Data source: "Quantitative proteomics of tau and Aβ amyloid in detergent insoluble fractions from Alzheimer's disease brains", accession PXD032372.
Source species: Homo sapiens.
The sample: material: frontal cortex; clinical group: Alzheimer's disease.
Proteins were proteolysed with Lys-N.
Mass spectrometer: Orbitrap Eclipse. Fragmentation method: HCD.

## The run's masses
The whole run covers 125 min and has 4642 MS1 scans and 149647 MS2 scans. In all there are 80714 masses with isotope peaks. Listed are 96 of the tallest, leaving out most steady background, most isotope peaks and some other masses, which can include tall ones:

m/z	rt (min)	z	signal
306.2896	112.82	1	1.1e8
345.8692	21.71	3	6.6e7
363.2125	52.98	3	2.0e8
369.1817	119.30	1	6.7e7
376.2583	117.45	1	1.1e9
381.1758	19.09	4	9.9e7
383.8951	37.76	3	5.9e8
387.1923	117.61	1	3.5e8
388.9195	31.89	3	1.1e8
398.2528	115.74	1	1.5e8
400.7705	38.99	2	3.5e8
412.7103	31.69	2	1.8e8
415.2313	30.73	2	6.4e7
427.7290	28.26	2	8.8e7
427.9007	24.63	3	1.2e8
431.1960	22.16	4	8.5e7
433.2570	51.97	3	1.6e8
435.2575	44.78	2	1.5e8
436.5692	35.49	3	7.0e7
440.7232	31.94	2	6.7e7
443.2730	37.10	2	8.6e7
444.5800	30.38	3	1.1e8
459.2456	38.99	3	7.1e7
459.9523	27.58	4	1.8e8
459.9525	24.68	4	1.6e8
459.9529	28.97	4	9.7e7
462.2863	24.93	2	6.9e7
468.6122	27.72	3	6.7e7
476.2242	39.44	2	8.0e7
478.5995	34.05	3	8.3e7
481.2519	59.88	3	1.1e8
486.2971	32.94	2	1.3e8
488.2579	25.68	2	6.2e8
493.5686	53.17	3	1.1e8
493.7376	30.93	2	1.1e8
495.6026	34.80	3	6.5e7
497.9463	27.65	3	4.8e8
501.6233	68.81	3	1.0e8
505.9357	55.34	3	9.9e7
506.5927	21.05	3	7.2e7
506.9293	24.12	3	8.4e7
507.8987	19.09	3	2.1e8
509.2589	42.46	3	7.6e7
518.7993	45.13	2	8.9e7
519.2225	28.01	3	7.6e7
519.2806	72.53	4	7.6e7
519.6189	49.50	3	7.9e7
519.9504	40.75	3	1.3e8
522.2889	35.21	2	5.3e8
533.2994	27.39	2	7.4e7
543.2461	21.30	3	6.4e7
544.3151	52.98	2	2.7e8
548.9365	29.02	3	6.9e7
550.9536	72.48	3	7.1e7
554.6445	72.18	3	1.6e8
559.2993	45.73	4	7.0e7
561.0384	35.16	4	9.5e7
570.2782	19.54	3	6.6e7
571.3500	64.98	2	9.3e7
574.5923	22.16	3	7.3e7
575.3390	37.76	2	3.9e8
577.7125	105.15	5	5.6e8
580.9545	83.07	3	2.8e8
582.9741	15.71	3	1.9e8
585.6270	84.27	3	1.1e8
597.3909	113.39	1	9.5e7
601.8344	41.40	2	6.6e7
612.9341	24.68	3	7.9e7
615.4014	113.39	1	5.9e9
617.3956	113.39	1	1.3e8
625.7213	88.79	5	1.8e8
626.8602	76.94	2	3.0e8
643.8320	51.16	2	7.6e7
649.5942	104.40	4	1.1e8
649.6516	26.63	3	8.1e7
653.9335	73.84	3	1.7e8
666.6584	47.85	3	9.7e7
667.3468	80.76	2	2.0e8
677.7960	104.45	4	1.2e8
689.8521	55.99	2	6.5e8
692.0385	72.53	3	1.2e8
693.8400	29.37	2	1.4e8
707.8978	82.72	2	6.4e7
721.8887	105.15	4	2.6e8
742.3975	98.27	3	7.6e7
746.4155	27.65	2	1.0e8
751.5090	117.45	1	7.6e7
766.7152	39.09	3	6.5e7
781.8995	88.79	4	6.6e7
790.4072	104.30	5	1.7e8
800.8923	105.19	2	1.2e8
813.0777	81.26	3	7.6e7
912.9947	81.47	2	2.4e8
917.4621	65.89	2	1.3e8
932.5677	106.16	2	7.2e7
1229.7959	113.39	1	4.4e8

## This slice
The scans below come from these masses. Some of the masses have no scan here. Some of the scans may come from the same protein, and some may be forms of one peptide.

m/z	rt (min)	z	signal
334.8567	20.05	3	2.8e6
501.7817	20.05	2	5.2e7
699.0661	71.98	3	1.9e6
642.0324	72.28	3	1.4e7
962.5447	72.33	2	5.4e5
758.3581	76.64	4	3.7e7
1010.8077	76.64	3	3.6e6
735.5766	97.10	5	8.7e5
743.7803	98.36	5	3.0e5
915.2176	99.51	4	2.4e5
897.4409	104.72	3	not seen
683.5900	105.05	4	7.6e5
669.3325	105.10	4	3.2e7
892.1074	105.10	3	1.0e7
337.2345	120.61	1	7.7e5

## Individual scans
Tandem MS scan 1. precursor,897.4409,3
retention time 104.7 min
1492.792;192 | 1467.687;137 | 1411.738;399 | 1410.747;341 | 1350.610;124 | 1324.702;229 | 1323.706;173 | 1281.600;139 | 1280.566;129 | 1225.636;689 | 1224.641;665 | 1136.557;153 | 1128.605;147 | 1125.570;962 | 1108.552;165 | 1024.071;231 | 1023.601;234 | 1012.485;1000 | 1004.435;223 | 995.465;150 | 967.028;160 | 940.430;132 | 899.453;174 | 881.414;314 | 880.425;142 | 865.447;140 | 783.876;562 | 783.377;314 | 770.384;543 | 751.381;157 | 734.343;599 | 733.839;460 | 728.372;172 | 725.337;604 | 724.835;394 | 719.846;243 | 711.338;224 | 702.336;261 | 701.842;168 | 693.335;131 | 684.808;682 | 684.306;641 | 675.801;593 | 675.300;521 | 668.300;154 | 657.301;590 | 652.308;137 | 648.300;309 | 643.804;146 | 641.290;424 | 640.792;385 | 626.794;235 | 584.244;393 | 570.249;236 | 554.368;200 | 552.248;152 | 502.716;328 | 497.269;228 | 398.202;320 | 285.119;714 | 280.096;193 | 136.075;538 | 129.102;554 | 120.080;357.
First choice: KRM(ox)PC(cam)AEDYLSVVLNQLC(cam)VLHE - confident
From: Albumin (ALB, P02768)
Fragment annotation:
immonium Y	136.08
y2	285.12
y3	398.20
y4	497.27
b8 2+	502.72
b9 2+	584.24
b10 2+	640.79
b10 2+ isotope	641.29
y5	657.30
b11-H2O 2+	675.30
b11-NH3 2+	675.80
b11 2+	684.31
b11 2+ isotope	684.81
b12-H2O 2+	724.84
b12-NH3 2+	725.34
b12 2+	733.84
b12 2+ isotope	734.34
y6	770.38
b13 2+	783.38
b13 2+ isotope	783.88
y7-H2O	880.43
y7-NH3	881.41
b8-CH4SO	940.43
y8-NH3	995.47
b8	1004.44
y8	1012.49
y9-NH3	1108.55
y9	1125.57
y10	1224.64
y10 isotope	1225.64
b10	1280.57
y21 2+	1281.60
y11	1323.71
y11 isotope	1324.70
y12	1410.75
y12 isotope	1411.74

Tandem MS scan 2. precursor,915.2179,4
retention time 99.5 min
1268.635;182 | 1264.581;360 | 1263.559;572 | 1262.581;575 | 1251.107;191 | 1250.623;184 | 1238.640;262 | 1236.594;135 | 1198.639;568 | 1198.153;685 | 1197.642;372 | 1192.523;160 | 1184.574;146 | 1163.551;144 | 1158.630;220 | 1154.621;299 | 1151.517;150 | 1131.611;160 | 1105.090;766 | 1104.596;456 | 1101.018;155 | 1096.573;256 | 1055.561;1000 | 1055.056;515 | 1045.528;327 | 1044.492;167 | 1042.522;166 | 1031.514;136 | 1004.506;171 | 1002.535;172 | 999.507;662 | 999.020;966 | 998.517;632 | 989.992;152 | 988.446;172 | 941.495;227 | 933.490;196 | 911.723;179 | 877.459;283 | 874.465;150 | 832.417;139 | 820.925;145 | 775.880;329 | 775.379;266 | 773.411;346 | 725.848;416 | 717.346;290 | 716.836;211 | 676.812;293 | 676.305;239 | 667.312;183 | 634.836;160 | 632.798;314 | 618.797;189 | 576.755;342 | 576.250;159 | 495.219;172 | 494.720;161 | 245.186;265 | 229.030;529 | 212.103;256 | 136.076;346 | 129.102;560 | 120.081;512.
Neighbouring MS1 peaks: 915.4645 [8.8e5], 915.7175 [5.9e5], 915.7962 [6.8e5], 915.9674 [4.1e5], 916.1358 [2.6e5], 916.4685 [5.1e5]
First choice: KRMPC(cam)AEDYLSVVLNQLC(cam)VLHEKTPVSDRVT - fairly confident
From: Albumin (ALB, P02768)
Fragment annotation:
immonium Y	136.08
b8 2+	494.72
b8 2+ isotope	495.22
b9 2+	576.25
b10 2+	632.80
y11 2+	634.84
b11-H2O 2+	667.31
b11 2+	676.31
b11 2+ isotope	676.81
b12-H2O 2+	716.84
b12 2+	725.85
y7	773.41
b13 2+	775.38
b13 2+ isotope	775.88
y14 2+	820.93
y8	874.47
y15 2+	877.46
y16 2+	941.50
b8	988.45
y17-NH3 2+	989.99
y17 2+	998.52
y17 2+ isotope	999.02
y18 2+	1055.06
y18 2+ isotope	1055.56
y19 2+	1104.60
y19 2+ isotope	1105.09
y10	1131.61
b9	1151.52
y21 2+	1197.64
y21 2+ isotope	1198.15
a10	1236.59
b10	1264.58
y11	1268.64

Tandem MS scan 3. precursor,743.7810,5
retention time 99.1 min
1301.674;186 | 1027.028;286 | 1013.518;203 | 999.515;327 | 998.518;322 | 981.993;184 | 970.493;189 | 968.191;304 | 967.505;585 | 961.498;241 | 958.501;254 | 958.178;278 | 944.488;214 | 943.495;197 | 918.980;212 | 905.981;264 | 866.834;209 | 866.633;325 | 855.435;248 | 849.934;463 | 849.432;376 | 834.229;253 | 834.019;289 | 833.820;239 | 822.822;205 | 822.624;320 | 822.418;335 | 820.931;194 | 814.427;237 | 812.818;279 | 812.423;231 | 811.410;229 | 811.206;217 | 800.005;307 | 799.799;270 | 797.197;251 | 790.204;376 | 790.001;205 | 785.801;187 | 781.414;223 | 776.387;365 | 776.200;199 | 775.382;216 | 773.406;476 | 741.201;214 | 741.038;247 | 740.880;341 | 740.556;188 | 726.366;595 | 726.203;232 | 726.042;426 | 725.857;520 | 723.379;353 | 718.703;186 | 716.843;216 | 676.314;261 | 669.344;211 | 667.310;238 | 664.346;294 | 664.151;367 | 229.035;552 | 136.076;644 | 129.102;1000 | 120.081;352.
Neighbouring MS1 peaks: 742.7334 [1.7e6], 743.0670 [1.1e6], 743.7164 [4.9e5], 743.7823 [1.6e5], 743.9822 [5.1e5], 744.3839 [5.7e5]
First choice: KRMPC(cam)AEDYLSVVLNQLC(cam)VLH(cam)EKTPVSDRVT - doubtful or KRMPC(cam)AEDYLSVVLNQLC(cam)VLHEK(cam)TPVSDRVT - doubtful or KRMPC(cam)AEDYLSVVLNQLC(cam)VLHE(cam)KTPVSDRVT - doubtful
The doubt is over which residue is modified.
From: Albumin (ALB, P02768), if the peptide is right
Fragment annotation, taking the likeliest candidate:
immonium Y	136.08
b11-H2O 2+	667.31
b11 2+	676.31
b12-H2O 2+	716.84
b12 2+	725.86
b6-H2O	726.37
y7	773.41
b13 2+	775.38
y14 2+	849.43
y14 2+ isotope	849.93
y15 2+	905.98
y16-NH3 2+	961.50
y17 2+	1027.03

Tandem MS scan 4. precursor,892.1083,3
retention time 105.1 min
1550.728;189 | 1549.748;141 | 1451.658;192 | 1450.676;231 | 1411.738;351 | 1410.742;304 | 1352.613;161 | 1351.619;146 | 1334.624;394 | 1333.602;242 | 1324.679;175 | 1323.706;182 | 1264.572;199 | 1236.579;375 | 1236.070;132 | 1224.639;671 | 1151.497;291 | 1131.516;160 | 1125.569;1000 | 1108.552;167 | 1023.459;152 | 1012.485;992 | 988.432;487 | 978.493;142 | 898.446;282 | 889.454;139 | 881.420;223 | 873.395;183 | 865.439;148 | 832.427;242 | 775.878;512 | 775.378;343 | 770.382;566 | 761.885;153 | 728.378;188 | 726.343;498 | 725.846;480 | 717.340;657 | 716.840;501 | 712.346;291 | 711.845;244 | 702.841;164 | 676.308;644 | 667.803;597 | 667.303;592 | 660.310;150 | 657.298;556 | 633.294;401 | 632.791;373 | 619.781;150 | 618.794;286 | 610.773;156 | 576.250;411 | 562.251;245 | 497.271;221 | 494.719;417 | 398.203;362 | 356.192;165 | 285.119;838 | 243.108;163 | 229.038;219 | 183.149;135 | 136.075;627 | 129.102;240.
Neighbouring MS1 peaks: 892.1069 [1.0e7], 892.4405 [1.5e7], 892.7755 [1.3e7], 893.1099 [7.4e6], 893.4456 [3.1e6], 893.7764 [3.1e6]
Compared with scan 1, the neutral mass is about 16.00 Da lighter. The peaks in common include scan 1's y4, y5, y6, y8, y9, y10, y11 and y12. Shifted by that mass, divided by the ion's charge: that scan's b8 to 988.43, b8 2+ to 494.72, b9 2+ to 576.25, b10 to 1264.57, b10 2+ to 632.79.
First choice: KRMPC(cam)AEDYLSVVLNQLC(cam)VLHE - confident
From: Albumin (ALB, P02768)
Fragment annotation:
immonium Y	136.08
int. NQ	243.11
y2	285.12
int. LNQ	356.19
y3	398.20
b8 2+	494.72
y4	497.27
b9 2+	576.25
b10 2+	632.79
b10 2+ isotope	633.29
y5	657.30
b11-H2O 2+	667.30
b11-NH3 2+	667.80
b11 2+	676.31
b12-H2O 2+	716.84
b12-NH3 2+	717.34
b12 2+	725.85
b6-H2O	726.34
y6	770.38
b13 2+	775.38
b13 2+ isotope	775.88
b7	873.40
y7-NH3	881.42
y7	898.45
b8	988.43
y8	1012.49
y9-NH3	1108.55
y9	1125.57
b9	1151.50
y10	1224.64
a10	1236.58
b10	1264.57
y11	1323.71
b11-H2O	1333.60
b11	1351.62
b11 isotope	1352.61
y12	1410.74
y12 isotope	1411.74
b12	1450.68
b13	1549.75

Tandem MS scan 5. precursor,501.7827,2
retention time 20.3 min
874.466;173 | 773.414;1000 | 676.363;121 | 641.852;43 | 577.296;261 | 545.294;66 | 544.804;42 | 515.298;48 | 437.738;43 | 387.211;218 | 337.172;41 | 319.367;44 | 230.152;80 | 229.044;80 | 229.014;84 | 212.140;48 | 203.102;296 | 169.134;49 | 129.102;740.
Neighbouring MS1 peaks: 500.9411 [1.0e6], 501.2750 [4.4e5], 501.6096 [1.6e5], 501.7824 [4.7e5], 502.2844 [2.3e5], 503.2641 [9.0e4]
First choice: KTPVSDRVT - confident
From: Albumin (ALB, P02768)
Fragment annotation:
b2-H2O	212.14
b2	230.15
y7 2+	387.21
y8 2+	437.74
y5	577.30
y6	676.36
y7	773.41
y8	874.47

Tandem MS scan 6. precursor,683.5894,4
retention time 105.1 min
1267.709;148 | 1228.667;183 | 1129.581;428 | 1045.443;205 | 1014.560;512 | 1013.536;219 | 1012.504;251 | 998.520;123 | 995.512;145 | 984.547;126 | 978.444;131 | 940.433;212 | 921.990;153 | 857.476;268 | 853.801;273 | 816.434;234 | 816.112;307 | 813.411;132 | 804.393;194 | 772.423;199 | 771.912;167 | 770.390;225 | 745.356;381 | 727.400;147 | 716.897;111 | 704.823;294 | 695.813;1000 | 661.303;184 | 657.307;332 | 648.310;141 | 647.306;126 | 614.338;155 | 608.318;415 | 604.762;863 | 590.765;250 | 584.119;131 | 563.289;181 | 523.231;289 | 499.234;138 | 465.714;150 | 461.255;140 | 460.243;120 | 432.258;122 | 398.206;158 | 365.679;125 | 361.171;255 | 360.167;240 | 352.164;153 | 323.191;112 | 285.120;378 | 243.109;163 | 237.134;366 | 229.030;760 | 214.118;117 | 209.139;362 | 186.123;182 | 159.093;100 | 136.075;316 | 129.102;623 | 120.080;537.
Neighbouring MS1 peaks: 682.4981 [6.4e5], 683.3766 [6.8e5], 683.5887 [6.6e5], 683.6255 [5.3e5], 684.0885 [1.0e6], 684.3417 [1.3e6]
First choice: (cam)-KRMPC(cam)AEDYLSVVLNQLC(cam)VLHE - tentative or K(cam)RMPC(cam)AEDYLSVVLNQLC(cam)VLHE - doubtful or KRM(cam)PC(cam)AEDYLSVVLNQLC(cam)VLHE - doubtful or KRMPC(cam)AE(cam)DYLSVVLNQLC(cam)VLHE - doubtful
The doubt is over which residue is modified.
From: Albumin (ALB, P02768), if the peptide is right
Fragment annotation, taking the likeliest candidate:
immonium Y	136.08
b1	186.12
b3 2+	237.13
y2	285.12
b5 2+	365.68
y3	398.21
b7 2+	465.71
b8 2+	523.23
y9 2+	563.29
b9 2+	604.76
y5	657.31
b10 2+	661.30
b11-H2O 2+	695.81
b11 2+	704.82
b12-H2O 2+	745.36
y6	770.39
y8	1012.50
b8	1045.44

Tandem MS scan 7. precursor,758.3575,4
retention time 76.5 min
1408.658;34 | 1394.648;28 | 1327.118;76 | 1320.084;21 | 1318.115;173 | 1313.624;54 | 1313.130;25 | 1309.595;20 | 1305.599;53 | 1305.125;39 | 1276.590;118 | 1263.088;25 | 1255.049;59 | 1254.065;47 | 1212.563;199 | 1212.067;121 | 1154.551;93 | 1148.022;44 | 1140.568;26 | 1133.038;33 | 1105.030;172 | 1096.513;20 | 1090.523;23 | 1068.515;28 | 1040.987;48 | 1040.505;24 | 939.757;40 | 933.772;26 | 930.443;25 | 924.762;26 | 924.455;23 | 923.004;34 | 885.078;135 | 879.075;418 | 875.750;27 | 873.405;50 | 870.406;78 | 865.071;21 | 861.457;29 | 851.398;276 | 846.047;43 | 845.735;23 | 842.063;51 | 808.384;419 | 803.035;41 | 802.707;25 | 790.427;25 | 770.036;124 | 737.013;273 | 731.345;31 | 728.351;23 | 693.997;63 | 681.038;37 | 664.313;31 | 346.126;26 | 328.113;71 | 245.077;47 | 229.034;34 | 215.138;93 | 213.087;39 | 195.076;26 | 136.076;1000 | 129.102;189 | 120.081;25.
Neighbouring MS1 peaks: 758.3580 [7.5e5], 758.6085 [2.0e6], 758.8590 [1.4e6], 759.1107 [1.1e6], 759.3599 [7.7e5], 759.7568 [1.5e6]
First choice: KC(cam)C(cam)TESLVNRRPC(cam)FSALEVDETYVP - fairly confident
From: Albumin (ALB, P02768)
Fragment annotation:
immonium F	120.08
immonium Y	136.08
y2	215.14
int. DE	245.08
int. DET-H2O	328.11
int. DET	346.13
b17 3+	694.00
b18 3+	737.01
b19 3+	770.04
b20 3+	808.38
b21 3+	851.40
b22 3+	885.08
b17 2+	1040.51
b18-NH3 2+	1096.51
b18 2+	1105.03
b19 2+	1154.55
b20 2+	1212.07
b20 2+ isotope	1212.56
b21 2+	1276.59
b22-H2O 2+	1318.12
b22 2+	1327.12
b23 2+	1408.66

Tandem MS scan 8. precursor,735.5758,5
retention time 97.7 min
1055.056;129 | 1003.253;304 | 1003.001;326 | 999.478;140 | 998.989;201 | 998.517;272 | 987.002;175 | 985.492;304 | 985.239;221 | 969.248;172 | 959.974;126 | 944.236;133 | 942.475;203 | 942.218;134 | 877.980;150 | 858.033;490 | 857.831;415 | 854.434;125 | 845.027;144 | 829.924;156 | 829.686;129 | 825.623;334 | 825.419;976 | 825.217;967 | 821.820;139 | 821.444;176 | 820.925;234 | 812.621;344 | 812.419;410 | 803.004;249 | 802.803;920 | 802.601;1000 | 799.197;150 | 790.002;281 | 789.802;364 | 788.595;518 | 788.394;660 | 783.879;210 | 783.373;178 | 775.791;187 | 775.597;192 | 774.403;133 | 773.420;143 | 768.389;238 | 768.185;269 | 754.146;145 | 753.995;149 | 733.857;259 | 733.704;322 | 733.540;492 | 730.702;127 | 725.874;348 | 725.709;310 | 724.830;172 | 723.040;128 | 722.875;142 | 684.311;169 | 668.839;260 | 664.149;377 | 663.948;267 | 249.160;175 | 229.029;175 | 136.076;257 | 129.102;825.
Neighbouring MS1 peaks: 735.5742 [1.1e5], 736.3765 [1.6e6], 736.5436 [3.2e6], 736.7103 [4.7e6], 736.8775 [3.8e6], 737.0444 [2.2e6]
Against scan 2, the neutral mass is about 16.00 Da heavier. Shared peaks include scan 2's y7, y14 2+, y17 2+ and y18 2+. Shifted by that mass, divided by the ion's charge: that scan's b11 2+ to 684.31, b12 2+ to 733.86, b13 2+ to 783.37.
First choice: KRM(ox)PC(cam)AEDYLSVVLNQLC(cam)VLHEKTPVSDRVT - tentative
From: Albumin (ALB, P02768), if the peptide is right
Fragment annotation:
immonium Y	136.08
b11 2+	684.31
b12-H2O 2+	724.83
b12 2+	733.86
y7	773.42
b13 2+	783.37
b13 2+ isotope	783.88
y14-NH3 2+	812.42
y14 2+	820.93
y17 2+	998.52
y18 2+	1055.06

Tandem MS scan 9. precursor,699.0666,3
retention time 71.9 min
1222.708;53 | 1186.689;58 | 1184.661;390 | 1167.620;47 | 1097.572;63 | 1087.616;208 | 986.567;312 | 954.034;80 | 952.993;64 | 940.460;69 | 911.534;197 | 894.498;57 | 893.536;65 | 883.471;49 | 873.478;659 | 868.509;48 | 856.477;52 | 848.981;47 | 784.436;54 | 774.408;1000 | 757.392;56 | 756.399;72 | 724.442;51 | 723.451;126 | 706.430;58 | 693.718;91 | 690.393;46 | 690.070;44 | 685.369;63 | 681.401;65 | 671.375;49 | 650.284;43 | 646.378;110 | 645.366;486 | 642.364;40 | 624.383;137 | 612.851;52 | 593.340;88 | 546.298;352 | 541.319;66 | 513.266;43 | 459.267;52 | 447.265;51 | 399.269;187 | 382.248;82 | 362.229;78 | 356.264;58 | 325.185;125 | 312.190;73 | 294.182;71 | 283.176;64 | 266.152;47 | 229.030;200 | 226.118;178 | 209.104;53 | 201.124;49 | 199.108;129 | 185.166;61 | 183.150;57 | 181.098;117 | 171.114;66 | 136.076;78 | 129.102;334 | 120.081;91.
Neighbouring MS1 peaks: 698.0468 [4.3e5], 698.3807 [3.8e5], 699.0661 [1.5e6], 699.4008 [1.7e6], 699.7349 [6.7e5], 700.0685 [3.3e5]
First choice: KK(carb)VPQVSTPTLVEVSRNLG - fairly confident
From: Albumin (ALB, P02768)
Fragment annotation:
y2-H2O	171.11
int. TP-H2O	181.10
int. TP	199.11
int. PQ	226.12
b2-NH3	283.18
int. PTL-H2O	294.18
int. PTL	312.19
int. VPQ	325.19
b6 2+	362.23
b3-NH3	382.25
b3	399.27
b8-H2O 2+	447.27
y4	459.27
int. PQVST	513.27
y5	546.30
b5	624.38
y6	645.37
b6-NH3	706.43
b6	723.45
y7-H2O	756.40
y7-NH3	757.39
y7	774.41
y16 2+	848.98
y8	873.48
b8-H2O	893.54
b8-NH3	894.50
b8	911.53
b17 2+	954.03
y9	986.57
y10	1087.62
y11-NH3	1167.62
y11	1184.66
b11	1222.71

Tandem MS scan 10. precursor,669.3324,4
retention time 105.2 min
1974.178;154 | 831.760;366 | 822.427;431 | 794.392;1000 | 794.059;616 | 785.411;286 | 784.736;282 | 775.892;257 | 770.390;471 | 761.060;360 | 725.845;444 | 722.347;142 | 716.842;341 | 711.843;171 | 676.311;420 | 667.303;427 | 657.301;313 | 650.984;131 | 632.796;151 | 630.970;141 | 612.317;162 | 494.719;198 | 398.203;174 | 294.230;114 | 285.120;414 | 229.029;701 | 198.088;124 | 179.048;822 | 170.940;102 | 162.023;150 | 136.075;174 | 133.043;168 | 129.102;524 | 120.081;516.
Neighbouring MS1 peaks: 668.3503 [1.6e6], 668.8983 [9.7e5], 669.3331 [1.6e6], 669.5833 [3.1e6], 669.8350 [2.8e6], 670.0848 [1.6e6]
Same neutral mass as scan 4, at another charge and at about the same time. The peaks in common include that scan's b8 2+, b10 2+, b11 2+, b12 2+, y2, y3, y5 and y6.
First choice: KRMPC(cam)AEDYLSVVLNQLC(cam)VLHE - fairly confident
From: Albumin (ALB, P02768)
Fragment annotation:
immonium C(cam)	133.04
immonium Y	136.08
y2	285.12
y3	398.20
b8 2+	494.72
b10 2+	632.80
y5	657.30
b11-H2O 2+	667.30
b11 2+	676.31
b12-H2O 2+	716.84
b12 2+	725.85
y6	770.39

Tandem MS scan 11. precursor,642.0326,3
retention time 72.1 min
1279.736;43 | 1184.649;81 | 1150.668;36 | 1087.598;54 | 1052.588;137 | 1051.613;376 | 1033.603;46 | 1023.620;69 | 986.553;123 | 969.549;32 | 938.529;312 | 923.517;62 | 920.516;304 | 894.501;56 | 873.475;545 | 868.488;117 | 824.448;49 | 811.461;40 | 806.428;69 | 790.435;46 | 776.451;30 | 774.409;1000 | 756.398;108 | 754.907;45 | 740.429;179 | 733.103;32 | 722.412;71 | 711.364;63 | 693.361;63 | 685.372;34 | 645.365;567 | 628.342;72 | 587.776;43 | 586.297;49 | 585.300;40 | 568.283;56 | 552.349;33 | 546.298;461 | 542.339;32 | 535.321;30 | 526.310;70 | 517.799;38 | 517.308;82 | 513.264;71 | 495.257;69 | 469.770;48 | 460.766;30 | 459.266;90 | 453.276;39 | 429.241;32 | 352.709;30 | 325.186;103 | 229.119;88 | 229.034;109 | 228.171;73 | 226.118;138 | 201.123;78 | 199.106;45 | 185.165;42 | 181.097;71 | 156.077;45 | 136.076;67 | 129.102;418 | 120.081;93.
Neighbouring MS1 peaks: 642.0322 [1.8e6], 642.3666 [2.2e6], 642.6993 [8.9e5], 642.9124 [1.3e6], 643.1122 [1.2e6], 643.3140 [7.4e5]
Relative to scan 9, the neutral mass is about 171.10 Da lighter. Shared peaks include scan 9's y4, y5, y6, y7, y8, y9, y10 and y11. Shifted by that mass: scan 9's b3 to 228.17 (b2 here), b5 to 453.28 (b4 here), b6 to 552.35 (b5 here), b8 to 740.43 (b7 here), b11 to 1051.61 (b10 here).
First choice: KVPQVSTPTLVEVSRNLG - confident
From: Albumin (ALB, P02768)
Fragment annotation:
int. TP-H2O	181.10
int. TP	199.11
int. VE-CO	201.12
int. PQ	226.12
b2	228.17
int. VE	229.12
int. VPQ	325.19
b4	453.28
y4	459.27
b9-H2O 2+	460.77
b9 2+	469.77
int. PQVST	513.26
b10-H2O 2+	517.31
b10-NH3 2+	517.80
b10 2+	526.31
b5-NH3	535.32
y5	546.30
b5	552.35
y6-NH3	628.34
y6	645.37
b7-H2O	722.41
b7	740.43
y7-H2O	756.40
y7	774.41
b15 2+	811.46
b16 2+	868.49
y8	873.48
b9-H2O	920.52
b9	938.53
y9	986.55
a10	1023.62
b10-H2O	1033.60
b10	1051.61
y10	1087.60
b11	1150.67
y11	1184.65
b12	1279.74

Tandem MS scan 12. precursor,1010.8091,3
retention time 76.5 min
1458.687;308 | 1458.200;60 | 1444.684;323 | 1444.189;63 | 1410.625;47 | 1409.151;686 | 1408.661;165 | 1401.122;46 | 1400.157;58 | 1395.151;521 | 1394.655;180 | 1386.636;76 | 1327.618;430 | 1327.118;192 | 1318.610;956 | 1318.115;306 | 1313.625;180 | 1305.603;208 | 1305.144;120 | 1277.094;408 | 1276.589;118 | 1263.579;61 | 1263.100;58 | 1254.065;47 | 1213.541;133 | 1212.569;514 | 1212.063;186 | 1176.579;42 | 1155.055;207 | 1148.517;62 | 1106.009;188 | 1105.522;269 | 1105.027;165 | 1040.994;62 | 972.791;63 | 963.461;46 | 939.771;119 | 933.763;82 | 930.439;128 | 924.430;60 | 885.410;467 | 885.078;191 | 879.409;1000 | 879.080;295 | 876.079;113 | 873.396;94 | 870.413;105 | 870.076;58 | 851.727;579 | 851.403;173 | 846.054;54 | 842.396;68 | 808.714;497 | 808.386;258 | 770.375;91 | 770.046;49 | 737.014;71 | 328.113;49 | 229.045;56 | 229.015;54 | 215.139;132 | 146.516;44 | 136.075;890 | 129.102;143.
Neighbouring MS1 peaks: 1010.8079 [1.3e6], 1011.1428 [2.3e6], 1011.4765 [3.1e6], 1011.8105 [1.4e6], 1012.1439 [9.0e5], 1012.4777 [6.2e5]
Same neutral mass as scan 7, in a different charge state and at about the same time. The peaks in common include that scan's b18 2+, b20 2+, b21 2+, b22 2+, b23 2+ and y2.
First choice: KC(cam)C(cam)TESLVNRRPC(cam)FSALEVDETYVP - fairly confident
From: Albumin (ALB, P02768)
Fragment annotation:
immonium Y	136.08
y2	215.14
b18 2+	1105.03
b18 2+ isotope	1105.52
y20 2+	1176.58
b20 2+	1212.06
b20 2+ isotope	1212.57
b21 2+	1276.59
b22-H2O 2+	1318.12
b22-NH3 2+	1318.61
b22 2+	1327.12
b22 2+ isotope	1327.62
b23-NH3 2+	1400.16
b23 2+	1408.66
b24 2+	1458.20

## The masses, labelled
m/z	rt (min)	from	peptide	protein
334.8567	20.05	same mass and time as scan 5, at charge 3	KTPVSDRVT	ALB
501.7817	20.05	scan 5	KTPVSDRVT	ALB
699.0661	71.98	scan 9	KK(carb)VPQVSTPTLVEVSRNLG	ALB
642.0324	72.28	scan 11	KVPQVSTPTLVEVSRNLG	ALB
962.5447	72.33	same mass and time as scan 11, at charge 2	KVPQVSTPTLVEVSRNLG	ALB
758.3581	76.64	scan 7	KC(cam)C(cam)TESLVNRRPC(cam)FSALEVDETYVP	ALB
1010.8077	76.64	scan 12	KC(cam)C(cam)TESLVNRRPC(cam)FSALEVDETYVP	ALB
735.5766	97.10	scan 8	KRM(ox)PC(cam)AEDYLSVVLNQLC(cam)VLHEKTPVSDRVT (uncertain)	ALB, if the peptide is right
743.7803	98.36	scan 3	KRMPC(cam)AEDYLSVVLNQLC(cam)VLH(cam)EKTPVSDRVT (only a guess)	ALB, if the peptide is right
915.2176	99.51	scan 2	KRMPC(cam)AEDYLSVVLNQLC(cam)VLHEKTPVSDRVT	ALB
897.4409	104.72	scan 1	KRM(ox)PC(cam)AEDYLSVVLNQLC(cam)VLHE	ALB
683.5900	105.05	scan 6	(cam)-KRMPC(cam)AEDYLSVVLNQLC(cam)VLHE (only a guess)	ALB, if the peptide is right
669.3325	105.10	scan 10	KRMPC(cam)AEDYLSVVLNQLC(cam)VLHE	ALB
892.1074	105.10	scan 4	KRMPC(cam)AEDYLSVVLNQLC(cam)VLHE	ALB
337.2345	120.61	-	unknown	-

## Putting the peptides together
- Scans 1, 2, 4, 5, 7, 9, 10, 11 and 12: 6 peptides of Albumin (ALB, P02768). These scans cover residues 437-455 and 468-523 of its 609 residues. Scans 3, 6 and 8 may belong here too.